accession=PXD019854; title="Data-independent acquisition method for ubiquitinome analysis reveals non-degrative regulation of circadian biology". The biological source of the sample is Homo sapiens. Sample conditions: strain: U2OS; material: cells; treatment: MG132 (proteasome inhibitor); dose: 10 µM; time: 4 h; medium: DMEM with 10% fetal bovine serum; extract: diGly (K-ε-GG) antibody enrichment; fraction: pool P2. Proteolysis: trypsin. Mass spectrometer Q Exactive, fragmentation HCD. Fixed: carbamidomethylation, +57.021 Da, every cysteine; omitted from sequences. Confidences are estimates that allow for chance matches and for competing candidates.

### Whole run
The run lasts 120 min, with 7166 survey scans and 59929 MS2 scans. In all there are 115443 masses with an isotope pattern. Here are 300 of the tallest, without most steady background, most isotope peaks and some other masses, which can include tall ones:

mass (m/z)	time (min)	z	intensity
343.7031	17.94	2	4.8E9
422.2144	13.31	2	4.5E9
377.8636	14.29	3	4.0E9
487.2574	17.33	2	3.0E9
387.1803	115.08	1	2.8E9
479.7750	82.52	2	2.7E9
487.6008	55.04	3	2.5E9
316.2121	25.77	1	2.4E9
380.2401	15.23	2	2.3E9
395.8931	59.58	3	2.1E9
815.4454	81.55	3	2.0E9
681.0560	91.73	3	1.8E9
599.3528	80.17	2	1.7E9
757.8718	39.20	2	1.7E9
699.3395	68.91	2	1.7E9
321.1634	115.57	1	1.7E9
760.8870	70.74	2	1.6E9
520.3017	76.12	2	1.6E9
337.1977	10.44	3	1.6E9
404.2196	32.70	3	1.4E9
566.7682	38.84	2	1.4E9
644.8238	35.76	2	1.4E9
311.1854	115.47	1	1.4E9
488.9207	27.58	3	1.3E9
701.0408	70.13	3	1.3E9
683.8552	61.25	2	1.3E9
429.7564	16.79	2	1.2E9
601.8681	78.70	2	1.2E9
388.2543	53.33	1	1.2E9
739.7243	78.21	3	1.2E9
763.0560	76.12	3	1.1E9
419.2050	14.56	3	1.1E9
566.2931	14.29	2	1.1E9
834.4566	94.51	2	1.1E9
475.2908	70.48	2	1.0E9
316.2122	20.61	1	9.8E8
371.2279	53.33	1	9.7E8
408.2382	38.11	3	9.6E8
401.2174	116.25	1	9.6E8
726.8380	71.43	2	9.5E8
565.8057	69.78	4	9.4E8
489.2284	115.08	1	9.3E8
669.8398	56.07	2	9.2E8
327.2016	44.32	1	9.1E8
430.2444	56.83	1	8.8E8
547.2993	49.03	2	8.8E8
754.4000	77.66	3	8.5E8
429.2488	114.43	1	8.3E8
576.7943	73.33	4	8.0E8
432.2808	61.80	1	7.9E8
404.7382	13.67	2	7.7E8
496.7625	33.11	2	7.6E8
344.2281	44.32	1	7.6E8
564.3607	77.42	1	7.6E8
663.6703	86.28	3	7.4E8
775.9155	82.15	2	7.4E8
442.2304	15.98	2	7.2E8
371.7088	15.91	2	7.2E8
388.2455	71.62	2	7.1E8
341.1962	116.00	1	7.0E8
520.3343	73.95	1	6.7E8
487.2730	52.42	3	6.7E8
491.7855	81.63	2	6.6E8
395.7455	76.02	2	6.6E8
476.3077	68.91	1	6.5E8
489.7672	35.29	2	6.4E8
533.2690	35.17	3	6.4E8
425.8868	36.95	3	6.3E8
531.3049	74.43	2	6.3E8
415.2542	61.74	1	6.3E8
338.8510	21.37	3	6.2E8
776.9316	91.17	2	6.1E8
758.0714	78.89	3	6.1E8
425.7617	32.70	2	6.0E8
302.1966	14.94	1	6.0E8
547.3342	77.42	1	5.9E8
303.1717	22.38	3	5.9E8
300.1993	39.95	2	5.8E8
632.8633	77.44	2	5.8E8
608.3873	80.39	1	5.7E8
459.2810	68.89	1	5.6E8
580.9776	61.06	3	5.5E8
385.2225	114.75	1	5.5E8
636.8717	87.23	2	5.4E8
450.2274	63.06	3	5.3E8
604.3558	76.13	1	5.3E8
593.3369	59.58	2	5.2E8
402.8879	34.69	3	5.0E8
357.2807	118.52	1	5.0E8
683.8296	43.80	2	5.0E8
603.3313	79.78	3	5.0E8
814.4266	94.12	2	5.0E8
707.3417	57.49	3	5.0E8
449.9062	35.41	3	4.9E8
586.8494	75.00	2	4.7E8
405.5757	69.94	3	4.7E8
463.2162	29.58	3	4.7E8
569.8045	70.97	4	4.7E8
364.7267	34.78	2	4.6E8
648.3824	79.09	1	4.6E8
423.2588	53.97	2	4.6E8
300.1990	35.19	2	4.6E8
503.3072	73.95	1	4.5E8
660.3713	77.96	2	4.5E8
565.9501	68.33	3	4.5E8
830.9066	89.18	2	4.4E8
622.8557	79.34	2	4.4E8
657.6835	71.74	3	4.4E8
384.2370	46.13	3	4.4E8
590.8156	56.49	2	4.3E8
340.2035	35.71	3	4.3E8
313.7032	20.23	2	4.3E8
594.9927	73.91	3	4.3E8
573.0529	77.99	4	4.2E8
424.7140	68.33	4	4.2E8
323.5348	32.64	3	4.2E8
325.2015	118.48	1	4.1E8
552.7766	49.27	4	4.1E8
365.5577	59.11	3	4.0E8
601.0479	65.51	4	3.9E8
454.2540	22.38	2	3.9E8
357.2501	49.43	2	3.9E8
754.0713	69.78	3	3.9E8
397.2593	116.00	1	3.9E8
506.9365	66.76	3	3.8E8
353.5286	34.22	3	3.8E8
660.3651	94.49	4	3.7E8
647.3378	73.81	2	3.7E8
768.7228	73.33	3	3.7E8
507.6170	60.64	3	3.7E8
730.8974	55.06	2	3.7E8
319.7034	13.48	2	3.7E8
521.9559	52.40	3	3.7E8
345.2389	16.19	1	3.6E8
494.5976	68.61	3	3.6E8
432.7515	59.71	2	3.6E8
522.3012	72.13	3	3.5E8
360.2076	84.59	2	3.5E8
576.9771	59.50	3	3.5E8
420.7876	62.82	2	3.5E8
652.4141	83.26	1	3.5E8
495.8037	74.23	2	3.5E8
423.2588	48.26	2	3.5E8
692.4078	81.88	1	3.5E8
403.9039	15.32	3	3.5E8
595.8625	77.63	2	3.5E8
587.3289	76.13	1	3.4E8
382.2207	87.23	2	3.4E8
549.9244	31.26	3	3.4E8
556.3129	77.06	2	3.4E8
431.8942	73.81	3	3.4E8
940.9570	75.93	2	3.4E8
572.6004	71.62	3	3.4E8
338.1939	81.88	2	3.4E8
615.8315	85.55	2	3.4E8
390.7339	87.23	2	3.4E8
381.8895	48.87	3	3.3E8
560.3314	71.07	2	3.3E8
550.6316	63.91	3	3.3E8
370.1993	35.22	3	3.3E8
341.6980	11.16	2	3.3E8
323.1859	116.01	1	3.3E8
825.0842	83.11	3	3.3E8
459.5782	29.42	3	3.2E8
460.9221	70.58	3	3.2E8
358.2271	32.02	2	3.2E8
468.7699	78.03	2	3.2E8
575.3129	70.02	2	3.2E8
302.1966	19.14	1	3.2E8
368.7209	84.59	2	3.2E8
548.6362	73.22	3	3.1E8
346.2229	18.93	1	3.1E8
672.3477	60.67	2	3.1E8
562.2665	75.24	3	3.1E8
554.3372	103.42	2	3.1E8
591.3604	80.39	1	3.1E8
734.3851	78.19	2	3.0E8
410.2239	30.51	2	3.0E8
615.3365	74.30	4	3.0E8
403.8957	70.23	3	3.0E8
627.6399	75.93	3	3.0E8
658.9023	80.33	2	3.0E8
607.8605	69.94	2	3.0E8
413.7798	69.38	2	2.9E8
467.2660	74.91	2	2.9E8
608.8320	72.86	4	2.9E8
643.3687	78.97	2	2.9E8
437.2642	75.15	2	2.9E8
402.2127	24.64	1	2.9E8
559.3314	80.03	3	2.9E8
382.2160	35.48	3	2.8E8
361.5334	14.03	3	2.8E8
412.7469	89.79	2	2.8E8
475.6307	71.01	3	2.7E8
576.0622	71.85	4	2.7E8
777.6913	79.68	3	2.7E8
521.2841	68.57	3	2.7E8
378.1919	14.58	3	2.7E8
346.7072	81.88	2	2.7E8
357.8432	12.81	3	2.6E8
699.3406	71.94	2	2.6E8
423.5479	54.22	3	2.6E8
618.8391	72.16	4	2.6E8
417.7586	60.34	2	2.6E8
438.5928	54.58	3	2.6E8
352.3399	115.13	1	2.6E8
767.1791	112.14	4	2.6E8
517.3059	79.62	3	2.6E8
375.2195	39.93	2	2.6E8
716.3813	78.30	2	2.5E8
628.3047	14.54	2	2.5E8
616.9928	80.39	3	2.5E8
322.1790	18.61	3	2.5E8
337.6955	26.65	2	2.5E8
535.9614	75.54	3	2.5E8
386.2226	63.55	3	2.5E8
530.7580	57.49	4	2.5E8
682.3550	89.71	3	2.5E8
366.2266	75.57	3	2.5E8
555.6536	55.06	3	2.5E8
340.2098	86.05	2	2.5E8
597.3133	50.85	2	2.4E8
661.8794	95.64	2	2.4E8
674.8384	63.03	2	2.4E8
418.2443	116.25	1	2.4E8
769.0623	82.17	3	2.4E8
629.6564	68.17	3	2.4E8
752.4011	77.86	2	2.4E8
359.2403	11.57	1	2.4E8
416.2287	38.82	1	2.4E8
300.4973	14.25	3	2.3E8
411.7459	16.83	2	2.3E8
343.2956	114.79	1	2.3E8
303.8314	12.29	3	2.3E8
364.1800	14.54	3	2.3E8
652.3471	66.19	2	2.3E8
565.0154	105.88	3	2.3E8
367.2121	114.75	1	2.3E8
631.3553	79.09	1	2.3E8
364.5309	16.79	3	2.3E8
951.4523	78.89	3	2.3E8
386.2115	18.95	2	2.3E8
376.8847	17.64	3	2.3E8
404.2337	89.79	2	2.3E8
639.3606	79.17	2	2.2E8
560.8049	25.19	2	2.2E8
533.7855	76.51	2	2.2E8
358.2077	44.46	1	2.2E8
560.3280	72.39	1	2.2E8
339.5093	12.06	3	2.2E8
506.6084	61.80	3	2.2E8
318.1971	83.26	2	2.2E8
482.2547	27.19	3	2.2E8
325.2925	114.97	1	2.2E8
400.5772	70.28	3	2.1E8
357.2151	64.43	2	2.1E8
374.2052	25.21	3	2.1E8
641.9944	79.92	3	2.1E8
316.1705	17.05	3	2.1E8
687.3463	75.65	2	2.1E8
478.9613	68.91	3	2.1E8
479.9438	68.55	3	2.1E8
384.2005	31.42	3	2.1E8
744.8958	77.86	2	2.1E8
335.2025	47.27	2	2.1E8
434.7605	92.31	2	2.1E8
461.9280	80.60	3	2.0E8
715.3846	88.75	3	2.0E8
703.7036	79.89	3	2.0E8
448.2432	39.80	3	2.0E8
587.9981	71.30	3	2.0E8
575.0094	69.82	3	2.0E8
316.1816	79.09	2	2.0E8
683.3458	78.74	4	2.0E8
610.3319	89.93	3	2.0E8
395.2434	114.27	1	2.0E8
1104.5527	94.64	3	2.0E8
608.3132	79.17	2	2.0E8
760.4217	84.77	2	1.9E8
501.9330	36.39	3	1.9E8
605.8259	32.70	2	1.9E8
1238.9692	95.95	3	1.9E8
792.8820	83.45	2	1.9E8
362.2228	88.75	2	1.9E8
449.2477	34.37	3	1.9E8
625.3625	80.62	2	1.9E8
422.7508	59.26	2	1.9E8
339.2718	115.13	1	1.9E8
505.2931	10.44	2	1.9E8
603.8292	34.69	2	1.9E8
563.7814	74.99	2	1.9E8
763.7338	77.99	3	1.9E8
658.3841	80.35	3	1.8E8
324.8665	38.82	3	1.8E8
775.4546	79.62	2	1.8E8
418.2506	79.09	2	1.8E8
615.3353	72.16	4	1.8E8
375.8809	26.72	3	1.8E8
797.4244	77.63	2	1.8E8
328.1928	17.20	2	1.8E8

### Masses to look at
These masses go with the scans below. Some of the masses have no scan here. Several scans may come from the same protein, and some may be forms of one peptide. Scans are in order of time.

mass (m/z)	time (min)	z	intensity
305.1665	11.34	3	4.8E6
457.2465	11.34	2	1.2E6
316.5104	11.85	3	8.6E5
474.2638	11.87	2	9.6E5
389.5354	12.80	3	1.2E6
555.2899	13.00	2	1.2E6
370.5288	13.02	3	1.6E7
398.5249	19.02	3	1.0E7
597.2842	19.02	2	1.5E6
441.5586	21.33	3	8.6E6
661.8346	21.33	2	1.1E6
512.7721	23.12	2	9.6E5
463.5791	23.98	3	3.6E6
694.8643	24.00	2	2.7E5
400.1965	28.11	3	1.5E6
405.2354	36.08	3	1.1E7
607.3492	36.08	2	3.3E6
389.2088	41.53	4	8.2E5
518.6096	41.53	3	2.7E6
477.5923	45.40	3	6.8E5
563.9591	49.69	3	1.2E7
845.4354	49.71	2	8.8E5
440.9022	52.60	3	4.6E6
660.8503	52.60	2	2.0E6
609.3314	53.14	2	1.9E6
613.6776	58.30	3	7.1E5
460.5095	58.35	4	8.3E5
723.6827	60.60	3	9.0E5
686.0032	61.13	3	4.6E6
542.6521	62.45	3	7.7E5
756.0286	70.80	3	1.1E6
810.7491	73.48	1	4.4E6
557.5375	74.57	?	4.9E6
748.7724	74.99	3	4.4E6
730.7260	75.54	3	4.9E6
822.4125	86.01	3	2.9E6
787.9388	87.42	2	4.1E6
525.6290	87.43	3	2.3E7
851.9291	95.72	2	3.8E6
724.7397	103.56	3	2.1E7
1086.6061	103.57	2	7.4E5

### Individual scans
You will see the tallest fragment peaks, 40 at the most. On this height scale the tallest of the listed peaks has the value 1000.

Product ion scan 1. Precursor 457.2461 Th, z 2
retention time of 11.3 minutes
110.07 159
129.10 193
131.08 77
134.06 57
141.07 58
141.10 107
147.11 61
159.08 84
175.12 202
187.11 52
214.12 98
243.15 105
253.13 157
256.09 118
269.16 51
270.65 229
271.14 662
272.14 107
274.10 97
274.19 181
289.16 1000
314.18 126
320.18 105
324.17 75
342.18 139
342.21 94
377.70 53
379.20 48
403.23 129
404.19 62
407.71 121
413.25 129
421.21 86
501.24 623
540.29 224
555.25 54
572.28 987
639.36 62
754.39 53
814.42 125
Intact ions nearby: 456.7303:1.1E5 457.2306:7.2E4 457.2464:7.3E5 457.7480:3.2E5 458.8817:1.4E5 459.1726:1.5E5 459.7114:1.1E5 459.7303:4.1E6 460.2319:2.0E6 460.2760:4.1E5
Rank 1: VK[GG]APDNR
Probability correct: 0.99
Fragment annotation: 175.12 (y1) | 272.14 (y2-NH3) | 289.16 (y2) | 314.18 (internal-K[GG]A) | 342.21 (b2) | 404.19 (y3) | 407.71 (y6^2) | 413.25 (b3) | 501.24 (y4) | 555.25 (y5-NH3) | 572.28 (y5) | 814.42 (y6)

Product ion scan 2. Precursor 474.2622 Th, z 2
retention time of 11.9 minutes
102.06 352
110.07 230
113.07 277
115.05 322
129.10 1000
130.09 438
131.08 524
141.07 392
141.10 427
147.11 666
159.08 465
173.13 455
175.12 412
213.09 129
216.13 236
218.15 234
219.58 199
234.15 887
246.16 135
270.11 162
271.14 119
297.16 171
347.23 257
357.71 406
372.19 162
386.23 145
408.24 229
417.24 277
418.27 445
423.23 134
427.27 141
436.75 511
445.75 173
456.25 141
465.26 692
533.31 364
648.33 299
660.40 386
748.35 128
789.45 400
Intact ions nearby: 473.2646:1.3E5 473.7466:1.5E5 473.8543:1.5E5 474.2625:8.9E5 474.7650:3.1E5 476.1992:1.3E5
Rank 1: GTEK[GG]ALSK
Probability correct: 0.99
Fragment annotation: 102.06 (imm. E) | 129.10 (y1-H2O) | 130.09 (y1-NH3) | 131.08 (a2) | 141.07 (b2-H2O) | 147.11 (y1) | 159.08 (b2) | 216.13 (y2-H2O) | 234.15 (y2) | 270.11 (b3-H2O) | 347.23 (y3) | 372.19 (internal-EK[GG]) | 386.23 (y6-H2O^2) | 418.27 (y4) | 427.27 (internal-K[GG]AL) | 436.75 (y7-H2O^2) | 465.26 (precursor-H2O^2) | 660.40 (y5) | 789.45 (y6)

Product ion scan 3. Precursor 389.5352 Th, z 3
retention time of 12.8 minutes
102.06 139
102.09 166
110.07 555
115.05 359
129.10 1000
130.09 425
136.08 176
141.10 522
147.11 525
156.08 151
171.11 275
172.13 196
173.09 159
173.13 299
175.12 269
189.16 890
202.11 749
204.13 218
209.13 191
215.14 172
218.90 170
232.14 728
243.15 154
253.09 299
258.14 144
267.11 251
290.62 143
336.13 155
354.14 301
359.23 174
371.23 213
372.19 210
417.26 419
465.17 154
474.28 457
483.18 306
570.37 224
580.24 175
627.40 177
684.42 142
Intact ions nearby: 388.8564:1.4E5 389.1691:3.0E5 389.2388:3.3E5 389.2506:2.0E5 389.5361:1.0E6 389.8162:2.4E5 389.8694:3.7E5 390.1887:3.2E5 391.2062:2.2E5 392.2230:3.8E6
Rank 1: TDHEPLK[GG]GR
Probability correct: 0.99
Fragment annotation: 102.06 (imm. E) | 110.07 (imm. H) | 175.12 (y1) | 232.14 (y2) | 290.62 (b5^2) | 336.13 (b3-H2O) | 354.14 (b3) | 465.17 (b4-H2O) | 474.28 (y3) | 483.18 (b4) | 580.24 (b5) | 684.42 (y5)

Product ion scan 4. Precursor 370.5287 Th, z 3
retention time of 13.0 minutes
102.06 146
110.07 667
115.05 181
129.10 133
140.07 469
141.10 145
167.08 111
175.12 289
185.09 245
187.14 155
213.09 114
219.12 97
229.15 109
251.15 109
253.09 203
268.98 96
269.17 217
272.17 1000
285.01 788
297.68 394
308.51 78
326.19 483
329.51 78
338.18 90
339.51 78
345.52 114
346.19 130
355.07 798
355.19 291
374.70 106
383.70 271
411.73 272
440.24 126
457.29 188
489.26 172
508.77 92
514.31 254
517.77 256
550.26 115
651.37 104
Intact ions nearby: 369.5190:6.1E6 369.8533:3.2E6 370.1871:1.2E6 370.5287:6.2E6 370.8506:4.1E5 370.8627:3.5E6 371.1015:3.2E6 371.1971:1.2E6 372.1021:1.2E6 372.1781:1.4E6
Rank 1: ETLDHK[GG]PR
Probability correct: 0.99
Fragment annotation: 102.06 (a1) | 110.07 (imm. H) | 175.12 (y1) | 213.09 (b2-H2O) | 272.17 (y2) | 326.19 (y4^2) | 374.70 (y5-H2O^2) | 383.70 (y5^2) | 440.24 (y6^2) | 514.31 (y3) | 651.37 (y4)

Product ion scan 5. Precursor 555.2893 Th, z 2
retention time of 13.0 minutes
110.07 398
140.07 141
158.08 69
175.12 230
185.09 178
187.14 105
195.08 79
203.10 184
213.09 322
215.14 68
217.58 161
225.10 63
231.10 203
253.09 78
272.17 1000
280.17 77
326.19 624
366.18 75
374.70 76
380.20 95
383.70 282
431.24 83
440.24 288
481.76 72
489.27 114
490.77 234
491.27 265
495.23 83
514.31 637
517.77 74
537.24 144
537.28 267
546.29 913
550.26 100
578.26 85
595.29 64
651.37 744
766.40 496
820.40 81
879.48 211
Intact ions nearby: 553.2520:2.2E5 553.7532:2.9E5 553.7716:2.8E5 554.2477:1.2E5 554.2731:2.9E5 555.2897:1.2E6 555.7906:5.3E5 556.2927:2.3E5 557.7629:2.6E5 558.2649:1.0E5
The same neutral mass as scan 4, in a different charge state and at about the same time. Shared peaks include that scan's y1, y2, y3, y4, y4^2, y5^2 and y6^2.
Rank 1: ETLDHK[GG]PR
Probability correct: 0.99
Fragment annotation: 110.07 (imm. H) | 175.12 (y1) | 187.14 (internal-TL-CO) | 203.10 (a2) | 213.09 (b2-H2O) | 215.14 (internal-TL) | 225.10 (internal-DH-CO) | 231.10 (b2) | 253.09 (internal-DH) | 272.17 (y2) | 326.19 (y4^2) | 374.70 (y5-H2O^2) | 380.20 (internal-HK[GG]) | 383.70 (y5^2) | 431.24 (y6-H2O^2) | 440.24 (y6^2) | 481.76 (y7-H2O^2) | 490.77 (y7^2) | 491.27 (y7^2 13C) | 495.23 (internal-DHK[GG]) | 514.31 (y3) | 546.29 (precursor-H2O^2) | 578.26 (b5-H2O) | 651.37 (y4) | 766.40 (y5) | 820.40 (b6-H2O) | 879.48 (y6)

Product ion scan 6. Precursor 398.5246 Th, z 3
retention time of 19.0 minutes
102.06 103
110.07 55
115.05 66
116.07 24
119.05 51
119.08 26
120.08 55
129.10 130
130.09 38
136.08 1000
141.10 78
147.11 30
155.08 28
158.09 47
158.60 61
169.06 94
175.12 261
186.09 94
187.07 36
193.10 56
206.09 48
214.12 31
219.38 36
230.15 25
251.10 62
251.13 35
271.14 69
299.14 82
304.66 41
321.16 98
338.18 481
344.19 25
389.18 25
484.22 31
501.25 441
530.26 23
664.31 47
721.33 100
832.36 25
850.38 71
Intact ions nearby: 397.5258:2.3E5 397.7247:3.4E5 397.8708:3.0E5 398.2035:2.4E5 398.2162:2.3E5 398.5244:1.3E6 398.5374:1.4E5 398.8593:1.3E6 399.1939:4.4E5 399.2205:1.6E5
Rank 1: TK[GG]EGYYYR
Probability correct: 0.99
Fragment annotation: 102.06 (imm. E) | 136.08 (imm. Y) | 158.09 (y1-NH3) | 169.06 (internal-EG-H2O) | 175.12 (y1) | 187.07 (internal-EG) | 251.13 (y3^2) | 321.16 (y2-NH3) | 338.18 (y2) | 344.19 (b2) | 484.22 (y3-NH3) | 501.25 (y3) | 530.26 (b4) | 664.31 (y4) | 721.33 (y5) | 832.36 (y6-H2O) | 850.38 (y6)

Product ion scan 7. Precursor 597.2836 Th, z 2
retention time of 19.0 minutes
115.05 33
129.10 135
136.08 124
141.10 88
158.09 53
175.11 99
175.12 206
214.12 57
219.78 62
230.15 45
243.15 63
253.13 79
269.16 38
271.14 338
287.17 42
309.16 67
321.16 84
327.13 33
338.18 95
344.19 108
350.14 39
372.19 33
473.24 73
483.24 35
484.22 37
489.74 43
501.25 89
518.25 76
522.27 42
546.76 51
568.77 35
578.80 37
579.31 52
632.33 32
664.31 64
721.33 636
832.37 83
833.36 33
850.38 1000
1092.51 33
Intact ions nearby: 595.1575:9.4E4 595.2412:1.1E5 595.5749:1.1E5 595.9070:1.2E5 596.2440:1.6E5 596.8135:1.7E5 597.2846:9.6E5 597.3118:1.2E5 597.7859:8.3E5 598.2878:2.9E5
Same neutral mass as scan 6, at another charge and at about the same time. Shared peaks include scan 6's b2, y1, y2, y3, y4, y5 and y6.
Rank 1: TK[GG]EGYYYR
Probability correct: 0.99
Fragment annotation: 136.08 (imm. Y) | 158.09 (y1-NH3) | 175.12 (y1) | 321.16 (y2-NH3) | 327.13 (internal-YY) | 338.18 (y2) | 344.19 (b2) | 350.14 (internal-EGY) | 372.19 (internal-K[GG]E) | 473.24 (b3) | 483.24 (y3-H2O) | 484.22 (y3-NH3) | 501.25 (y3) | 546.76 (y7^2) | 664.31 (y4) | 721.33 (y5) | 832.37 (y6-H2O) | 833.36 (y6-NH3) | 850.38 (y6) | 1092.51 (y7)

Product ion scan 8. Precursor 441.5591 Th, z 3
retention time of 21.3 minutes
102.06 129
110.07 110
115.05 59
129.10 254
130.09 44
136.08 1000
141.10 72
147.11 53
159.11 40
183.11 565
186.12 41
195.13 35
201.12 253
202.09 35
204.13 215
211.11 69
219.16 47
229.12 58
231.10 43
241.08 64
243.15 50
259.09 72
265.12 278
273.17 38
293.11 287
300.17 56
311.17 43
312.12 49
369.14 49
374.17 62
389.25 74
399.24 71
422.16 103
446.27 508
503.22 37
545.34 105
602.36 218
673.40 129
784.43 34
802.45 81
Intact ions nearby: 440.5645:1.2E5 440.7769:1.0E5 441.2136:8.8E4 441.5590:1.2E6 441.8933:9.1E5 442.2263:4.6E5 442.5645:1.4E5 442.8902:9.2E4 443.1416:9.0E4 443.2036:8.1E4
Rank 1: EVYEEAGVK[GG]GK
Probability correct: 0.99
Fragment annotation: 102.06 (a1) | 129.10 (y1-H2O) | 130.09 (y1-NH3) | 136.08 (imm. Y) | 147.11 (y1) | 186.12 (y2-H2O) | 201.12 (a2) | 204.13 (y2) | 211.11 (b2-H2O) | 229.12 (b2) | 231.10 (internal-EE-CO) | 241.08 (internal-EE-H2O) | 259.09 (internal-EE) | 265.12 (internal-YE-CO) | 273.17 (y4^2) | 293.11 (internal-YE) | 300.17 (internal-K[GG]G) | 374.17 (b3-H2O) | 399.24 (internal-GVK[GG]) | 422.16 (internal-YEE) | 446.27 (y3) | 503.22 (b4-H2O) | 545.34 (y4) | 602.36 (y5) | 673.40 (y6) | 784.43 (y7-H2O) | 802.45 (y7)

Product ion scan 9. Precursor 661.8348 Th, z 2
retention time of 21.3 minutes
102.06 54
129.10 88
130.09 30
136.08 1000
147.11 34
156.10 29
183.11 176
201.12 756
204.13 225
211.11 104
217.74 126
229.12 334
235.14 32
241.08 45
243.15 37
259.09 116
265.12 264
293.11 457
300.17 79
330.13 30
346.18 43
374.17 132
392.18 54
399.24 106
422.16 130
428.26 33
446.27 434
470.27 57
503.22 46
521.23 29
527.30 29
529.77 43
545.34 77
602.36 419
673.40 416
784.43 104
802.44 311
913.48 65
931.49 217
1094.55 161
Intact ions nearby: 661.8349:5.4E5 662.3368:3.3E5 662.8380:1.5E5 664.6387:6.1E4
The same neutral mass as scan 8, at another charge and at about the same time. The peaks in common include scan 8's b2, y1, y2, y3, y4, y5, y6 and y7.
Rank 1: EVYEEAGVK[GG]GK
Probability correct: 0.99
Fragment annotation: 102.06 (a1) | 129.10 (y1-H2O) | 130.09 (y1-NH3) | 136.08 (imm. Y) | 147.11 (y1) | 201.12 (a2) | 204.13 (y2) | 211.11 (b2-H2O) | 229.12 (b2) | 241.08 (internal-EE-H2O) | 259.09 (internal-EE) | 265.12 (internal-YE-CO) | 293.11 (internal-YE) | 300.17 (internal-K[GG]G) | 330.13 (internal-EEA) | 374.17 (b3-H2O) | 392.18 (b3) | 399.24 (internal-GVK[GG]) | 422.16 (internal-YEE) | 428.26 (y3-H2O) | 446.27 (y3) | 470.27 (internal-AGVK[GG]) | 503.22 (b4-H2O) | 521.23 (b4) | 545.34 (y4) | 602.36 (y5) | 673.40 (y6) | 784.43 (y7-H2O) | 802.44 (y7) | 913.48 (y8-H2O) | 931.49 (y8) | 1094.55 (y9)

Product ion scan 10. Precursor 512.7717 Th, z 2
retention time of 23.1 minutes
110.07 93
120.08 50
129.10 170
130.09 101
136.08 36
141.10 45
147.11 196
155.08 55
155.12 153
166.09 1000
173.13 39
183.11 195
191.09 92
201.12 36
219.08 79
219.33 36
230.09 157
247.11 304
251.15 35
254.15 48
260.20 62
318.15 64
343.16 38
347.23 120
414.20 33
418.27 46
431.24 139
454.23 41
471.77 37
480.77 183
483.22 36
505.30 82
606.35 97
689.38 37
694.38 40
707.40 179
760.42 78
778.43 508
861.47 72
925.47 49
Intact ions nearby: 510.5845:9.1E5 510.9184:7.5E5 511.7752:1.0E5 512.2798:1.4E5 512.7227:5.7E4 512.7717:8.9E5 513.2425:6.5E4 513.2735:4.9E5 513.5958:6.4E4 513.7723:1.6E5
Rank 1: VM[Oxidation]ATTSASLK
Probability correct: 0.99
Fragment annotation: 129.10 (y1-H2O) | 130.09 (y1-NH3) | 147.11 (y1) | 173.13 (internal-SL-CO) | 183.11 (b2-CH4SO) | 191.09 (internal-M[Oxidation]A-CO) | 201.12 (internal-SL) | 219.08 (internal-M[Oxidation]A) | 247.11 (b2) | 254.15 (b3-CH4SO) | 260.20 (y2) | 318.15 (b3) | 347.23 (y3) | 418.27 (y4) | 454.23 (y9-H2O^2) | 480.77 (precursor-CH4SO^2) | 505.30 (y5) | 606.35 (y6) | 689.38 (y7-H2O) | 707.40 (y7) | 760.42 (y8-H2O) | 778.43 (y8) | 861.47 (y9-CH4SO) | 925.47 (y9)

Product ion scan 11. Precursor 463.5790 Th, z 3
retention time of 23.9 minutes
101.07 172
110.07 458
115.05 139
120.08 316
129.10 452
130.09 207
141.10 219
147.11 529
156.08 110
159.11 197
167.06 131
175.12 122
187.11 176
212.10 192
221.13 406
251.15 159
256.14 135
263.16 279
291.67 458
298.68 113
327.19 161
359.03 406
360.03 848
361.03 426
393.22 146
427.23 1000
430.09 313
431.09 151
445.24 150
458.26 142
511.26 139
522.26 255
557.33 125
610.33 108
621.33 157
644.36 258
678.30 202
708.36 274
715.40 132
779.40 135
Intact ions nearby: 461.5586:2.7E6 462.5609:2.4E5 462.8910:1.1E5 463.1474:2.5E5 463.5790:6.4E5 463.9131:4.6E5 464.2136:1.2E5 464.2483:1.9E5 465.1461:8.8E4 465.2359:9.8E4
Rank 1: PNGK[GG]VASVEM[Oxidation]VK
Probability correct: 0.99
Fragment annotation: 129.10 (y1-H2O) | 130.09 (y1-NH3) | 147.11 (y1) | 212.10 (b2) | 256.14 (b4^2) | 393.22 (y3) | 458.26 (y4-CH4SO) | 511.26 (b4) | 522.26 (y4) | 557.33 (y5-CH4SO) | 610.33 (b5) | 621.33 (y5) | 644.36 (y6-CH4SO) | 708.36 (y6) | 715.40 (y7-CH4SO) | 779.40 (y7)

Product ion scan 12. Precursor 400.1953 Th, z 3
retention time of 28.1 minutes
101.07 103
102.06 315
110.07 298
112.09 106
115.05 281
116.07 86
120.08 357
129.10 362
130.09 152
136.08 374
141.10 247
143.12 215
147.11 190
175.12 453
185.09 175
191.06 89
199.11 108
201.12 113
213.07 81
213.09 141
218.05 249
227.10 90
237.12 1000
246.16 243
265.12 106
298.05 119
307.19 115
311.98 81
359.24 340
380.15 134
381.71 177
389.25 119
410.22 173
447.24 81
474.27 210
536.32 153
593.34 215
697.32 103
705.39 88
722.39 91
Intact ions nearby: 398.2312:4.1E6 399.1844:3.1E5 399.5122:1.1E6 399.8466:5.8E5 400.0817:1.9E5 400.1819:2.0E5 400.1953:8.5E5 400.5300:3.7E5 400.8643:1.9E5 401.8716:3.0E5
Rank 1: TYDPEGFK[GG]K
Probability correct: 0.99
Fragment annotation: 102.06 (imm. E) | 120.08 (imm. F) | 129.10 (y1-H2O) | 130.09 (y1-NH3) | 136.08 (imm. Y) | 147.11 (y1) | 237.12 (a2) | 265.12 (b2) | 380.15 (b3) | 389.25 (y2) | 410.22 (y6^2) | 447.24 (internal-GFK[GG]) | 536.32 (y3) | 593.34 (y4) | 722.39 (y5)

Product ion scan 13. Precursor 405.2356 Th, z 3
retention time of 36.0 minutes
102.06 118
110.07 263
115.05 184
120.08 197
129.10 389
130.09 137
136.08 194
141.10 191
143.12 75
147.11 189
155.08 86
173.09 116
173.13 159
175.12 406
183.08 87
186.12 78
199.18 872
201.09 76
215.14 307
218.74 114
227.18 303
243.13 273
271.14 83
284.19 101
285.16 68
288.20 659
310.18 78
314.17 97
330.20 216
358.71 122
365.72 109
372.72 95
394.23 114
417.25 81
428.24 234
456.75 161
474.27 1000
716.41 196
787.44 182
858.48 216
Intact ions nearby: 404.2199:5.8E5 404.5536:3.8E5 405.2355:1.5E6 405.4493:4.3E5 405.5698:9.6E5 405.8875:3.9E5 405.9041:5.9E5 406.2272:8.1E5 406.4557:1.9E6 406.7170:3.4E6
Rank 1: ILEAAK[GG]GEIR
Probability correct: 0.99
Fragment annotation: 102.06 (imm. E) | 173.09 (internal-EA-CO) | 175.12 (y1) | 183.08 (internal-EA-H2O) | 199.18 (a2) | 201.09 (internal-EA) | 215.14 (internal-LE-CO) | 227.18 (b2) | 243.13 (internal-LE) | 288.20 (y2) | 314.17 (internal-LEA) | 358.71 (y5^2) | 394.23 (y6^2) | 417.25 (y3) | 474.27 (y4) | 716.41 (y5) | 787.44 (y6) | 858.48 (y7)

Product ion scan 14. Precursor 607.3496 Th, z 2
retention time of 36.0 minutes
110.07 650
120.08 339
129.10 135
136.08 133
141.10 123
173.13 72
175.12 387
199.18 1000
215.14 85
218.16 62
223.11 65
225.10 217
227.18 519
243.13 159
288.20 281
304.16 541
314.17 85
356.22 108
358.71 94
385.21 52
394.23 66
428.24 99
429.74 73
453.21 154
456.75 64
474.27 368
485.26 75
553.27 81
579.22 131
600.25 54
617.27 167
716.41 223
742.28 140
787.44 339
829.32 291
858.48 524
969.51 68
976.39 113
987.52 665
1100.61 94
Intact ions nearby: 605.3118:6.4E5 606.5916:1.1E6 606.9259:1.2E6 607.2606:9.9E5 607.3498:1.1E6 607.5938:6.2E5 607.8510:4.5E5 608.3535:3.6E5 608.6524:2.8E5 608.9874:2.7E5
The same neutral mass as scan 13, in a different charge state and at about the same time. The peaks in common include that scan's y1, y2, y4, y5, y5^2, y6, y6^2 and y7.
Rank 1: ILEAAK[GG]GEIR
Probability correct: 0.99
Fragment annotation: 175.12 (y1) | 199.18 (a2) | 215.14 (internal-LE-CO) | 227.18 (b2) | 243.13 (internal-LE) | 288.20 (y2) | 314.17 (internal-LEA) | 356.22 (b3) | 358.71 (y5^2) | 385.21 (internal-LEAA) | 394.23 (y6^2) | 429.74 (y7^2) | 474.27 (y4) | 485.26 (y8-H2O^2) | 716.41 (y5) | 787.44 (y6) | 858.48 (y7) | 969.51 (y8-H2O) | 987.52 (y8) | 1100.61 (y9)

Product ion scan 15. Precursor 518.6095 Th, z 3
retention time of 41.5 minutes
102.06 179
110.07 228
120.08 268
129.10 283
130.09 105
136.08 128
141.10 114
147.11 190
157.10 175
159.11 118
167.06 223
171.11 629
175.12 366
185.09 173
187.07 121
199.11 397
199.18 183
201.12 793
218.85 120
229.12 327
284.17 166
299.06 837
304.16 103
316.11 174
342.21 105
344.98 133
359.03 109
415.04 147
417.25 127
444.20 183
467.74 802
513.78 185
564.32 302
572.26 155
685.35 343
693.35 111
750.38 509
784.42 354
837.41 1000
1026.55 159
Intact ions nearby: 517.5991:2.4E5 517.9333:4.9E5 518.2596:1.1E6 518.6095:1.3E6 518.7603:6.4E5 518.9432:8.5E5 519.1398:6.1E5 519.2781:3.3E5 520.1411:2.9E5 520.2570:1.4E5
Rank 1: VEDAIK[GG]VLQCHK
Probability correct: 0.99
Fragment annotation: 102.06 (imm. E) | 110.07 (imm. H) | 129.10 (y1-H2O) | 130.09 (y1-NH3) | 147.11 (y1) | 201.12 (a2) | 229.12 (b2) | 284.17 (y2) | 316.11 (internal-EDA) | 444.20 (y3) | 513.78 (y7^2) | 572.26 (y4) | 685.35 (y5) | 784.42 (y6) | 1026.55 (y7)

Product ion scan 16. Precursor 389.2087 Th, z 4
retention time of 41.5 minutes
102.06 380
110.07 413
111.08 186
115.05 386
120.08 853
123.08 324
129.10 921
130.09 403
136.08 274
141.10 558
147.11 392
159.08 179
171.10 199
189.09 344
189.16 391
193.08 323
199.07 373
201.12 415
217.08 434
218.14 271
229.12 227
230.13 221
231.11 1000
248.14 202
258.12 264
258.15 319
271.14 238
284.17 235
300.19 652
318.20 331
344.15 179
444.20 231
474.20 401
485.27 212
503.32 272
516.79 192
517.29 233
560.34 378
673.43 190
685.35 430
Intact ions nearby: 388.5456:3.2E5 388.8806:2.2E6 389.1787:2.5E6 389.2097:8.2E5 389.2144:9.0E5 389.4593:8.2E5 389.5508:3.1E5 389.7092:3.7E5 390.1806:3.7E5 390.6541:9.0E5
Same neutral mass as scan 15, at another charge and at about the same time. Recurring here: that scan's b2, y1, y2, y3 and y5.
Rank 1: VEDAIK[GG]VLQCHK
Probability correct: 0.99
Fragment annotation: 102.06 (imm. E) | 110.07 (imm. H) | 129.10 (y1-H2O) | 130.09 (y1-NH3) | 147.11 (y1) | 201.12 (a2) | 229.12 (b2) | 284.17 (y2) | 344.15 (b3) | 444.20 (y3) | 685.35 (y5)

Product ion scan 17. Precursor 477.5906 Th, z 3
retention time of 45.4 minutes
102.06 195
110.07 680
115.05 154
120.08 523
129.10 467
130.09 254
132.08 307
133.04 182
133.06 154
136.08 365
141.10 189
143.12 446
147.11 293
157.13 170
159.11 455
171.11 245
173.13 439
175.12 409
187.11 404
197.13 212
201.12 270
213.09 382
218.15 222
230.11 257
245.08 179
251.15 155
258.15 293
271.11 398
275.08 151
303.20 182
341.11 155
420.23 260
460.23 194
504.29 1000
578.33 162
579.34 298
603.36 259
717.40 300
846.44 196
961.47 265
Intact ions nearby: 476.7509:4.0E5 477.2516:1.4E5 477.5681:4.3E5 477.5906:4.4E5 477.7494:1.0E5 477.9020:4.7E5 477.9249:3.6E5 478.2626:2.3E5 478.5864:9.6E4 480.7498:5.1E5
Rank 1: VSLGLDENVSK[GG]R
Probability correct: 0.99
Fragment annotation: 102.06 (imm. E) | 159.11 (a2) | 175.12 (y1) | 187.11 (b2) | 258.15 (internal-SLG) | 504.29 (y3) | 603.36 (y4) | 717.40 (y5) | 846.44 (y6) | 961.47 (y7)

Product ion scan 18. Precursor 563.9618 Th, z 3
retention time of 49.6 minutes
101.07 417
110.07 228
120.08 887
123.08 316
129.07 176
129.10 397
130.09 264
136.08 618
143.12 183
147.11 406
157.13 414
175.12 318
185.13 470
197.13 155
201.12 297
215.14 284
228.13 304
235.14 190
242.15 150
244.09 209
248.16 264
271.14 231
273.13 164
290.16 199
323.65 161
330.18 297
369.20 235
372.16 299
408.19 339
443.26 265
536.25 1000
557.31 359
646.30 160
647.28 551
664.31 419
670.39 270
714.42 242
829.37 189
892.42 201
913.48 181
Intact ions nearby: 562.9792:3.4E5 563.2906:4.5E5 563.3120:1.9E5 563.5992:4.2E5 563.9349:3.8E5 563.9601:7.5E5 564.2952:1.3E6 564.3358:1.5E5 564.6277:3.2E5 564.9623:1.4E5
Rank 1: SK[GG]INLQDLQGACTK
Probability correct: 0.90
Fragment annotation: 101.07 (imm. Q) | 129.07 (internal-GA) | 129.10 (y1-H2O) | 130.09 (y1-NH3) | 147.11 (y1) | 228.13 (internal-IN) | 242.15 (internal-LQ) | 244.09 (internal-QD) | 248.16 (y2) | 323.65 (y6-H2O^2) | 330.18 (b2) | 408.19 (y3) | 443.26 (b3) | 536.25 (y5) | 557.31 (b4) | 646.30 (y6-H2O) | 647.28 (y6-NH3) | 664.31 (y6) | 670.39 (b5) | 892.42 (y8) | 913.48 (b7)

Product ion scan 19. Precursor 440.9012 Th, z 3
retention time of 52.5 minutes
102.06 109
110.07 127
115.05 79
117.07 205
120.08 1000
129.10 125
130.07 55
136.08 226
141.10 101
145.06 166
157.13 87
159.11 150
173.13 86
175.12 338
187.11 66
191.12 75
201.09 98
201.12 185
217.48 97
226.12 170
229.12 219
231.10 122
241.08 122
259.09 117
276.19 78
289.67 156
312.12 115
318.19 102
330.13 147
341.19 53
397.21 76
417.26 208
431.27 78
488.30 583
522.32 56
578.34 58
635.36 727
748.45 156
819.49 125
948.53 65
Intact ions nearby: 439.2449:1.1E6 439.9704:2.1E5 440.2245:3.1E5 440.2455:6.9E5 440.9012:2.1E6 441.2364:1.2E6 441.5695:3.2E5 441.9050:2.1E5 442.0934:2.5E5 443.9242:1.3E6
Rank 1: GSVEEALFAK[GG]R
Probability correct: 0.99
Fragment annotation: 102.06 (imm. E) | 117.07 (a2) | 120.08 (imm. F) | 145.06 (b2) | 159.11 (internal-SV-CO) | 175.12 (y1) | 187.11 (internal-SV) | 201.09 (internal-EA) | 201.12 (internal-VE-CO) | 226.12 (b3-H2O) | 229.12 (internal-VE) | 231.10 (internal-EE-CO) | 241.08 (internal-EE-H2O) | 259.09 (internal-EE) | 312.12 (internal-EEA-H2O) | 318.19 (y4^2) | 330.13 (internal-EEA) | 417.26 (y2) | 488.30 (y3) | 635.36 (y4) | 748.45 (y5) | 819.49 (y6) | 948.53 (y7)

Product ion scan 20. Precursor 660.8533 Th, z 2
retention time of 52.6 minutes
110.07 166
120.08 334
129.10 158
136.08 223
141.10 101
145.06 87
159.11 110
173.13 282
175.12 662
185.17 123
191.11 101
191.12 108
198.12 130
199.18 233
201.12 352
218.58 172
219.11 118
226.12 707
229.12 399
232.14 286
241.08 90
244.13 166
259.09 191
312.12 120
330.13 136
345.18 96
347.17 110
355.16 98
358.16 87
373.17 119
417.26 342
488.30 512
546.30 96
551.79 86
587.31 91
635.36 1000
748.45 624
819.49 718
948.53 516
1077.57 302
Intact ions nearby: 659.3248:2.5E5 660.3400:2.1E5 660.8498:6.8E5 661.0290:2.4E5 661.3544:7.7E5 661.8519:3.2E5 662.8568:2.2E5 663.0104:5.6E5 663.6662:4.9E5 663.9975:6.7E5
The same neutral mass as scan 19, in a different charge state and at about the same time. The peaks in common include scan 19's b2, y1, y2, y3, y4, y5, y6 and y7.
Rank 1: GSVEEALFAK[GG]R
Probability correct: 0.99
Fragment annotation: 120.08 (imm. F) | 145.06 (b2) | 175.12 (y1) | 191.12 (internal-FA-CO) | 201.12 (internal-VE-CO) | 219.11 (internal-FA) | 226.12 (b3-H2O) | 229.12 (internal-VE) | 241.08 (internal-EE-H2O) | 244.13 (b3) | 259.09 (internal-EE) | 312.12 (internal-EEA-H2O) | 330.13 (internal-EEA) | 345.18 (a4) | 355.16 (b4-H2O) | 358.16 (internal-VEE) | 373.17 (b4) | 417.26 (y2) | 488.30 (y3) | 635.36 (y4) | 748.45 (y5) | 819.49 (y6) | 948.53 (y7) | 1077.57 (y8)

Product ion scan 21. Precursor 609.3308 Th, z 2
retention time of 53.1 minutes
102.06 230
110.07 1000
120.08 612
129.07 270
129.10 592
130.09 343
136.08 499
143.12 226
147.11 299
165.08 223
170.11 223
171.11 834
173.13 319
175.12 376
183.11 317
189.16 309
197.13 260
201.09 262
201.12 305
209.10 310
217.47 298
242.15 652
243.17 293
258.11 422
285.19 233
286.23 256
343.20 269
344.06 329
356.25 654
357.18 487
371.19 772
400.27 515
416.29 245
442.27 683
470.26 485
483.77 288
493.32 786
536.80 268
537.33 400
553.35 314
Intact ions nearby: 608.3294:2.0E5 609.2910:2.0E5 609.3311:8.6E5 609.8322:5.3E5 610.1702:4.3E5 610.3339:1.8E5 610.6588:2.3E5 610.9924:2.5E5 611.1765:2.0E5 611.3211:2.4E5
Rank 1: unassigned

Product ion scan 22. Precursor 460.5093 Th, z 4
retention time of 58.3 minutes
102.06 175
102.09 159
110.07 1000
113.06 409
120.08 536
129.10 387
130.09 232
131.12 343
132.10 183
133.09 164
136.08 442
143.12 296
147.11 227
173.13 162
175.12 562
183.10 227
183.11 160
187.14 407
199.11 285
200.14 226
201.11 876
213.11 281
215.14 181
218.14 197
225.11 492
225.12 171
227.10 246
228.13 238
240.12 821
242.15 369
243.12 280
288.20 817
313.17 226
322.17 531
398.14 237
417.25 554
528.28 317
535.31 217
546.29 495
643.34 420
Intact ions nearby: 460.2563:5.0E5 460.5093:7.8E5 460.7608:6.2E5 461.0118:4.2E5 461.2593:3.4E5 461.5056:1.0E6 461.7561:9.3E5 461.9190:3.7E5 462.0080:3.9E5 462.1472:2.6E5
Rank 1: LQK[GG]ILHSYVPEEIR
Probability correct: 0.90
Fragment annotation: 102.06 (imm. E) | 110.07 (imm. H) | 136.08 (imm. Y) | 175.12 (y1) | 199.11 (internal-PE-CO) | 225.12 (b2-NH3) | 227.10 (internal-PE) | 242.15 (b2) | 288.20 (y2) | 313.17 (y5-H2O^2) | 322.17 (y5^2) | 417.25 (y3) | 528.28 (y4-H2O) | 546.29 (y4) | 643.34 (y5)

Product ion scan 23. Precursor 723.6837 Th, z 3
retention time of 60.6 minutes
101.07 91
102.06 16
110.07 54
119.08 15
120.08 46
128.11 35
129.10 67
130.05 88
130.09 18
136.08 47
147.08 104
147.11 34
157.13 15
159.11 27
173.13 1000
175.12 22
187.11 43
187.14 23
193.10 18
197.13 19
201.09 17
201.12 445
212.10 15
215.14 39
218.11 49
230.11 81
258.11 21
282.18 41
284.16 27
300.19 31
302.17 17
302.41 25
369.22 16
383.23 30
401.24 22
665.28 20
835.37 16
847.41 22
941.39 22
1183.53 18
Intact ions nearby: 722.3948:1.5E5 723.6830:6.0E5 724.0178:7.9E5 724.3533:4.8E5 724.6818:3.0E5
Rank 1: TVVSLTQEQK[GG]FEHM[Oxidation]YAQ
Probability correct: 0.95
Other candidates: TVVSLTQEQK[GG]FEH[Oxidation]MYAQ (confidence 0.05)
Fragment annotation for the first candidate: 101.07 (imm. Q) | 102.06 (imm. E) | 110.07 (imm. H) | 120.08 (imm. F) | 130.05 (y1-NH3) | 136.08 (imm. Y) | 147.08 (y1) | 159.11 (internal-VS-CO) | 173.13 (a2) | 187.11 (internal-VS) | 187.14 (internal-LT-CO) | 197.13 (internal-LT-H2O) | 201.09 (y2-NH3) | 201.12 (b2) | 212.10 (internal-TQ-H2O) | 215.14 (internal-LT) | 218.11 (y2) | 230.11 (internal-TQ) | 258.11 (internal-QE) | 282.18 (b3-H2O) | 284.16 (internal-SLT-H2O) | 300.19 (b3) | 302.17 (internal-SLT) | 369.22 (b4-H2O) | 401.24 (internal-VSLT) | 665.28 (y5) | 835.37 (y12^2) | 941.39 (y7) | 1183.53 (y8)

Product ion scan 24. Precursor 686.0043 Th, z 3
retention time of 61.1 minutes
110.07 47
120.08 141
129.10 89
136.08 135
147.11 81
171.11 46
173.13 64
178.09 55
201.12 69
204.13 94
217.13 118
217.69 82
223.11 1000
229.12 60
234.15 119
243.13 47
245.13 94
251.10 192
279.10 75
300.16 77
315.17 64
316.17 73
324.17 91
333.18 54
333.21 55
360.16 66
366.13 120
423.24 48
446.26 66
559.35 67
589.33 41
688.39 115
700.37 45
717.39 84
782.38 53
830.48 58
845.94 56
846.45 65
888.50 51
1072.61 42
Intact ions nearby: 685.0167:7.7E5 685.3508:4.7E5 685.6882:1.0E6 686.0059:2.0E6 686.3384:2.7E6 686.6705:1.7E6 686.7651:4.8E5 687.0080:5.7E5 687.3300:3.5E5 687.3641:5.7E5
Rank 1: SYDPFASSEK[GG]IQQQVSK
Probability correct: 0.99
Fragment annotation: 120.08 (imm. F) | 129.10 (y1-H2O) | 136.08 (imm. Y) | 147.11 (y1) | 217.13 (internal-PF-CO) | 223.11 (a2) | 234.15 (y2) | 245.13 (internal-PF) | 251.10 (b2) | 279.10 (internal-YD) | 315.17 (internal-QVS) | 316.17 (internal-PFA) | 333.21 (y3) | 360.16 (internal-DPF) | 366.13 (b3) | 589.33 (y5) | 700.37 (y6-NH3) | 717.39 (y6) | 830.48 (y7) | 845.94 (y14^2) | 846.45 (y14^2 13C) | 1072.61 (y8)

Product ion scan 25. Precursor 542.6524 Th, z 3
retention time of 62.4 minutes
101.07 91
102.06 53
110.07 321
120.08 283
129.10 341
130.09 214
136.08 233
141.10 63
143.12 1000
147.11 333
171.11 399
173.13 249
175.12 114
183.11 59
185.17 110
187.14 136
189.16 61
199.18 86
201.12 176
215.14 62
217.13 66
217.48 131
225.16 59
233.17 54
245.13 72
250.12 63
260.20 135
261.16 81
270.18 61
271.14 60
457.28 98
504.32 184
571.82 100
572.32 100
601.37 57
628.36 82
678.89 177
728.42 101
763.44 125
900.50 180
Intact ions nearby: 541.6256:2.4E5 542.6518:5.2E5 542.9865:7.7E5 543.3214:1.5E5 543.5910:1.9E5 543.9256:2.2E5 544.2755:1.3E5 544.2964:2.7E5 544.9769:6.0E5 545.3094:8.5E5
Rank 1: GLVTLK[GG]HSATPFLK
Probability correct: 0.99
Fragment annotation: 110.07 (imm. H) | 120.08 (imm. F) | 129.10 (y1-H2O) | 130.09 (y1-NH3) | 143.12 (a2) | 147.11 (y1) | 171.11 (b2) | 173.13 (internal-VT-CO) | 183.11 (internal-VT-H2O) | 187.14 (internal-TL-CO) | 201.12 (internal-VT) | 215.14 (internal-TL) | 217.13 (internal-PF-CO) | 245.13 (internal-PF) | 260.20 (y2) | 270.18 (b3) | 457.28 (internal-TLK[GG]) | 504.32 (y4) | 571.82 (y9^2) | 572.32 (y9^2 13C) | 628.36 (y10^2) | 678.89 (y11^2) | 728.42 (y12^2) | 763.44 (y7) | 900.50 (y8)

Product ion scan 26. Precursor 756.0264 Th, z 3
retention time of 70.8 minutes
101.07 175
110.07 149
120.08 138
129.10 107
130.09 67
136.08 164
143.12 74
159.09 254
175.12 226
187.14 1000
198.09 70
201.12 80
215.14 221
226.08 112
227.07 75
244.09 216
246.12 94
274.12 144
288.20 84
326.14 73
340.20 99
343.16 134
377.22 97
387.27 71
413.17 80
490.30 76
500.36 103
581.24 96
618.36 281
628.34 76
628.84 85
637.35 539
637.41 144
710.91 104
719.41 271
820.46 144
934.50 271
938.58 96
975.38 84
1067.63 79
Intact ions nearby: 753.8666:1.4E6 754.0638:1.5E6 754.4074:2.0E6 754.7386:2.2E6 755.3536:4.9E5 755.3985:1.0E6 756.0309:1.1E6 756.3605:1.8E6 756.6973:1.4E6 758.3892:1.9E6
Rank 1: QDVSWFDDPK[GG]NTTGALTTR
Probability correct: 0.90
Fragment annotation: 101.07 (a1) | 120.08 (imm. F) | 159.09 (imm. W) | 175.12 (y1) | 187.14 (internal-LT-CO) | 215.14 (internal-LT) | 226.08 (b2-H2O) | 227.07 (b2-NH3) | 244.09 (b2) | 246.12 (internal-SW-CO) | 274.12 (internal-SW) | 326.14 (b3-NH3) | 340.20 (internal-PK[GG]) | 343.16 (b3) | 377.22 (y3) | 413.17 (b4-NH3) | 490.30 (y4) | 618.36 (y6) | 628.34 (y11-H2O^2) | 628.84 (y11-NH3^2) | 637.35 (y11^2) | 719.41 (y7) | 820.46 (y8) | 934.50 (y9) | 975.38 (b8-H2O)

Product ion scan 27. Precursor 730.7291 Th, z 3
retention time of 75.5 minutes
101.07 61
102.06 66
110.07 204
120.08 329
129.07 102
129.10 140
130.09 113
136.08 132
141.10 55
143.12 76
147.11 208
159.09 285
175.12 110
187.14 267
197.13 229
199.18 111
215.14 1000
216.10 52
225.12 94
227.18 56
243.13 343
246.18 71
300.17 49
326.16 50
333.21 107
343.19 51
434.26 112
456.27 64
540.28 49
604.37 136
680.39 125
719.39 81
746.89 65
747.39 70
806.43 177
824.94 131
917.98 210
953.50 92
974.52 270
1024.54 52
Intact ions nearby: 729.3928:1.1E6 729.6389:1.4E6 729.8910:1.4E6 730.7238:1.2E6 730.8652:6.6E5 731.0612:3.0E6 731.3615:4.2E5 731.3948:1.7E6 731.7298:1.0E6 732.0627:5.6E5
Rank 1: EILWRPK[GG]EAFSDGITSVK
Probability correct: 0.90
Fragment annotation: 102.06 (a1) | 120.08 (imm. F) | 129.10 (y1-H2O) | 130.09 (y1-NH3) | 147.11 (y1) | 159.09 (imm. W) | 199.18 (internal-IL-CO) | 215.14 (a2) | 225.12 (b2-H2O) | 227.18 (internal-IL) | 243.13 (b2) | 246.18 (y2) | 300.17 (internal-LW) | 333.21 (y3) | 343.19 (internal-WR) | 434.26 (y4) | 456.27 (internal-LWR) | 540.28 (internal-PK[GG]EA) | 604.37 (y6) | 680.39 (b5-H2O) | 719.39 (y7) | 746.89 (y13^2) | 747.39 (y13^2 13C) | 806.43 (y8) | 824.94 (y14^2) | 917.98 (y15^2) | 953.50 (y9) | 974.52 (y16^2) | 1024.54 (y10)

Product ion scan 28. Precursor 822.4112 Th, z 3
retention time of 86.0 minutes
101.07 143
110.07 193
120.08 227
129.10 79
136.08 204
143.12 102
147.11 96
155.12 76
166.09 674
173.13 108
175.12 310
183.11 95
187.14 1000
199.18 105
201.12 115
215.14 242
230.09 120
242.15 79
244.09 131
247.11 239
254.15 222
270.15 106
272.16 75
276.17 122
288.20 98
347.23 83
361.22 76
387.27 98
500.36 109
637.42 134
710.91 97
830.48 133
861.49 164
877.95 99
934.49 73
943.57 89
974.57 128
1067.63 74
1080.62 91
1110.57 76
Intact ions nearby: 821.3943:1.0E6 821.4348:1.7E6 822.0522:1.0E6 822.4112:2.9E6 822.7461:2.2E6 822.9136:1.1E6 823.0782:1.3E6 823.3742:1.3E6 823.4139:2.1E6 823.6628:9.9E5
Rank 1: VM[Oxidation]SSLLDM[Oxidation]GFSNAHINELLSVR
Probability correct: 0.90
Fragment annotation: 110.07 (imm. H) | 120.08 (imm. F) | 175.12 (y1) | 183.11 (b2-CH4SO) | 247.11 (b2) | 270.15 (b3-CH4SO) | 361.22 (y3) | 830.48 (y7) | 943.57 (y8) | 1080.62 (y9)

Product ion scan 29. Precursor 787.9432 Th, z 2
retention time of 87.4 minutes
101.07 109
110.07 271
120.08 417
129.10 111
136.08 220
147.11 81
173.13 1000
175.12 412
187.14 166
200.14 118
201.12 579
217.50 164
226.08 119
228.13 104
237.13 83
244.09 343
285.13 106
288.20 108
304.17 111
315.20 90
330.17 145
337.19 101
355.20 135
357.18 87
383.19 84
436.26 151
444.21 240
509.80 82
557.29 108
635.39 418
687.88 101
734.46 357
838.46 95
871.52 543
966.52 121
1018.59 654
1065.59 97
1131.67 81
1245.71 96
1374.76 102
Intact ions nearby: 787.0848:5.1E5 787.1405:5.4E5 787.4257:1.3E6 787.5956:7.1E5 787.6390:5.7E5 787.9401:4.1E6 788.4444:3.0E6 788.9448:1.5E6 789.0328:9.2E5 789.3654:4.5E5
Rank 1: TVENIFHVSFIIR
Probability correct: 0.99
Fragment annotation: 110.07 (imm. H) | 120.08 (imm. F) | 173.13 (a2) | 175.12 (y1) | 200.14 (internal-NI-CO) | 201.12 (b2) | 226.08 (internal-EN-H2O) | 228.13 (internal-NI) | 237.13 (internal-HV) | 244.09 (internal-EN) | 285.13 (internal-FH) | 288.20 (y2) | 330.17 (b3) | 357.18 (internal-ENI) | 436.26 (y7^2) | 444.21 (b4) | 509.80 (y8^2) | 557.29 (b5) | 635.39 (y5) | 687.88 (y11^2) | 734.46 (y6) | 871.52 (y7) | 1018.59 (y8) | 1131.67 (y9) | 1245.71 (y10) | 1374.76 (y11)

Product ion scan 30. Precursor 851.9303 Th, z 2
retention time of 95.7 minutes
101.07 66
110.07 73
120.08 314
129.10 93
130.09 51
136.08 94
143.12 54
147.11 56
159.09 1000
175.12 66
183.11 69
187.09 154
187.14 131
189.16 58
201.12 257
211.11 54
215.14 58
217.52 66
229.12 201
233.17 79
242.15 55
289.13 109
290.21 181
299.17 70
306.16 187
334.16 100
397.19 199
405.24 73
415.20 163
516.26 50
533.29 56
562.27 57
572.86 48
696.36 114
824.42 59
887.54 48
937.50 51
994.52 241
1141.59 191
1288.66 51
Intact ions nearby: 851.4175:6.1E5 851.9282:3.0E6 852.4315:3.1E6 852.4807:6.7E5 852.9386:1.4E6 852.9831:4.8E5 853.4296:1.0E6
Rank 1: unknown

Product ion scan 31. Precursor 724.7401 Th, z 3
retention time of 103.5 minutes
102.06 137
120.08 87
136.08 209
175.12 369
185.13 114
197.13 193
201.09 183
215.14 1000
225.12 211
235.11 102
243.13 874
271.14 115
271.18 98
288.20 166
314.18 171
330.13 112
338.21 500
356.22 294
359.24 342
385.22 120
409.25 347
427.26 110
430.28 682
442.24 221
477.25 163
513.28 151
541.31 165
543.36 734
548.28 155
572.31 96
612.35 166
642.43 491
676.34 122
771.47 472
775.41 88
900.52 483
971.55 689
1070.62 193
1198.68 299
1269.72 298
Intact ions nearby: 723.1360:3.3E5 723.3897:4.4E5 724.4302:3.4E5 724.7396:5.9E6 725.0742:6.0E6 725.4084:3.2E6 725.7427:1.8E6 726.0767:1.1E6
Rank 1: ELLAYAK[GG]AGAVAEEVLAAIR
Probability correct: 0.99
Fragment annotation: 102.06 (a1) | 136.08 (imm. Y) | 175.12 (y1) | 185.13 (internal-LA) | 201.09 (internal-AE) | 215.14 (a2) | 225.12 (b2-H2O) | 235.11 (internal-AY) | 243.13 (b2) | 271.18 (y2-NH3) | 288.20 (y2) | 314.18 (internal-AK[GG]) | 330.13 (internal-AEE) | 338.21 (b3-H2O) | 356.22 (b3) | 359.24 (y3) | 385.22 (internal-AK[GG]A) | 409.25 (b4-H2O) | 427.26 (b4) | 430.28 (y4) | 442.24 (internal-AK[GG]AG) | 477.25 (internal-YAK[GG]) | 543.36 (y5) | 548.28 (internal-AYAK[GG]) | 572.31 (b5-H2O) | 642.43 (y6) | 771.47 (y7) | 900.52 (y8) | 971.55 (y9) | 1070.62 (y10) | 1198.68 (y12) | 1269.72 (y13)

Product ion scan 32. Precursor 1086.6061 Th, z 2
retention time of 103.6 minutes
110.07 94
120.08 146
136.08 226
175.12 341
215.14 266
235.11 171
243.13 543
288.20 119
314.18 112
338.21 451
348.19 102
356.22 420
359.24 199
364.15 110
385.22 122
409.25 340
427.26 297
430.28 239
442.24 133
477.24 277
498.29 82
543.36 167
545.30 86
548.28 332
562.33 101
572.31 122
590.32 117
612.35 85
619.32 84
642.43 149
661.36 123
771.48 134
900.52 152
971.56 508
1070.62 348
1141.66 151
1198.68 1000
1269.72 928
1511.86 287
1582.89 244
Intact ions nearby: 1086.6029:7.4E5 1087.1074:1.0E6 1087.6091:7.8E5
Same neutral mass as scan 31, in a different charge state and at about the same time. The peaks in common include scan 31's y5, y6, y7, y8, y9, y10, y12 and y13.
Rank 1: ELLAYAK[GG]AGAVAEEVLAAIR
Probability correct: 0.99
Fragment annotation: 136.08 (imm. Y) | 175.12 (y1) | 215.14 (a2) | 235.11 (internal-AY) | 243.13 (b2) | 288.20 (y2) | 314.18 (internal-AK[GG]) | 338.21 (b3-H2O) | 348.19 (internal-LAY) | 356.22 (b3) | 359.24 (y3) | 385.22 (internal-AK[GG]A) | 409.25 (b4-H2O) | 427.26 (b4) | 430.28 (y4) | 442.24 (internal-AK[GG]AG) | 543.36 (y5) | 548.28 (internal-AYAK[GG]) | 562.33 (y11-H2O^2) | 572.31 (b5-H2O) | 590.32 (b5) | 642.43 (y6) | 771.48 (y7) | 900.52 (y8) | 971.56 (y9) | 1070.62 (y10) | 1141.66 (y11) | 1198.68 (y12) | 1269.72 (y13) | 1511.86 (y14) | 1582.89 (y15)

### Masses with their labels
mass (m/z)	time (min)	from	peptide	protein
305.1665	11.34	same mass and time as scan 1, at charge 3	VK[GG]APDNR	STT3B
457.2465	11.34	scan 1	VK[GG]APDNR	STT3B
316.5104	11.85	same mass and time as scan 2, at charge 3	GTEK[GG]ALSK	HMGCR
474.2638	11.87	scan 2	GTEK[GG]ALSK	HMGCR
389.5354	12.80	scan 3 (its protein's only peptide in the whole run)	TDHEPLK[GG]GR	CPEB3 (rests on one peptide)
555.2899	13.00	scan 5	ETLDHK[GG]PR	STT3B
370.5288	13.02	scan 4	ETLDHK[GG]PR	STT3B
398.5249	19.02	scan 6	TK[GG]EGYYYR	ASNS
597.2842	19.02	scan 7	TK[GG]EGYYYR	ASNS
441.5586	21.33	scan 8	EVYEEAGVK[GG]GK	NUDT10 (or a close relative)
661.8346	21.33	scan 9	EVYEEAGVK[GG]GK	NUDT10 (or a close relative)
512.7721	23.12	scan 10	VM[Oxidation]ATTSASLK	CLIP1
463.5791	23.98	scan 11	PNGK[GG]VASVEM[Oxidation]VK	ASNS
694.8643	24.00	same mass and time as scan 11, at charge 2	PNGK[GG]VASVEM[Oxidation]VK	ASNS
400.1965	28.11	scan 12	TYDPEGFK[GG]K	NUDT10 (or a close relative)
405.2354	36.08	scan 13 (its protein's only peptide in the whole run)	ILEAAK[GG]GEIR	ABCC3 (rests on one peptide)
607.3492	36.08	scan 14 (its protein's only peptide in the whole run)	ILEAAK[GG]GEIR	ABCC3 (rests on one peptide)
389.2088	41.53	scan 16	VEDAIK[GG]VLQCHK	NUDT10 (or a close relative)
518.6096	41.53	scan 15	VEDAIK[GG]VLQCHK	NUDT10 (or a close relative)
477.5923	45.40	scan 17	VSLGLDENVSK[GG]R	HMGCR
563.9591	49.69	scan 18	SK[GG]INLQDLQGACTK	HMGCR
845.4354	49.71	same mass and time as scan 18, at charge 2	SK[GG]INLQDLQGACTK	HMGCR
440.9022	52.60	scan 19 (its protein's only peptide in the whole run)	GSVEEALFAK[GG]R	ZNF814 (or a close relative) (rests on one peptide)
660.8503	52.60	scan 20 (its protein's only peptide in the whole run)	GSVEEALFAK[GG]R	ZNF814 (or a close relative) (rests on one peptide)
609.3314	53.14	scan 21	unassigned	-
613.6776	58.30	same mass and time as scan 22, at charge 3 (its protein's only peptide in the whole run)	LQK[GG]ILHSYVPEEIR	NSUN4 (rests on one peptide)
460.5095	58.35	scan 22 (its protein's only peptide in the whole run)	LQK[GG]ILHSYVPEEIR	NSUN4 (rests on one peptide)
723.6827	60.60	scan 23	TVVSLTQEQK[GG]FEHM[Oxidation]YAQ (site uncertain)	ABCB1
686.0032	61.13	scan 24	SYDPFASSEK[GG]IQQQVSK	IPMK
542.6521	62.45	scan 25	GLVTLK[GG]HSATPFLK	ASNS
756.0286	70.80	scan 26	QDVSWFDDPK[GG]NTTGALTTR	ABCB1
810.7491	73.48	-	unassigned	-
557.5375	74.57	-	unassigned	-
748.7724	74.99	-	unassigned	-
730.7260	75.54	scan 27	EILWRPK[GG]EAFSDGITSVK	ASNS
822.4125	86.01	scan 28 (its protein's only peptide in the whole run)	VM[Oxidation]SSLLDM[Oxidation]GFSNAHINELLSVR	MTERF4 (rests on one peptide)
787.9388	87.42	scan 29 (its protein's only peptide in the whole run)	TVENIFHVSFIIR	NSMCE4A (rests on one peptide)
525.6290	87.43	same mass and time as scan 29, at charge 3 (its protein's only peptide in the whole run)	TVENIFHVSFIIR	NSMCE4A (rests on one peptide)
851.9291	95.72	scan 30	unassigned	-
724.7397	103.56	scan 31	ELLAYAK[GG]AGAVAEEVLAAIR	ABCB1
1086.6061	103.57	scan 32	ELLAYAK[GG]AGAVAEEVLAAIR	ABCB1

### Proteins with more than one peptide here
- Scans 1, 4 and 5: 2 peptides of Dolichyl-diphosphooligosaccharide--protein glycosyltransferase subunit STT3B (STT3B, Q8TCJ2). These scans cover residues 772-786 of its 826 residues.
- Scans 2, 17 and 18: 3 peptides of 3-hydroxy-3-methylglutaryl-coenzyme A reductase (HMGCR, P04035). These scans cover residues 289-300, 663-670 and 872-885 of its 888 residues.
- Scans 6, 7, 11, 25 and 27: 4 peptides of Asparagine synthetase [glutamine-hydrolyzing] (ASNS, P08243). These scans cover residues 163-176, 192-203, 461-478 and 512-519 of its 561 residues.
- Scans 8, 9, 12, 15 and 16: 3 peptides of Diphosphoinositol polyphosphate phosphohydrolase 3-alpha (NUDT10, Q8NFP7). These scans cover residues 10-18, 65-75 and 122-133 of its 164 residues. Each could also come from a close relative.
- Scans 23, 26, 31 and 32: 3 peptides of ATP-dependent translocase ABCB1 (ABCB1, P08183). These scans cover residues 243-262, 799-817 and 906-922 of its 1280 residues.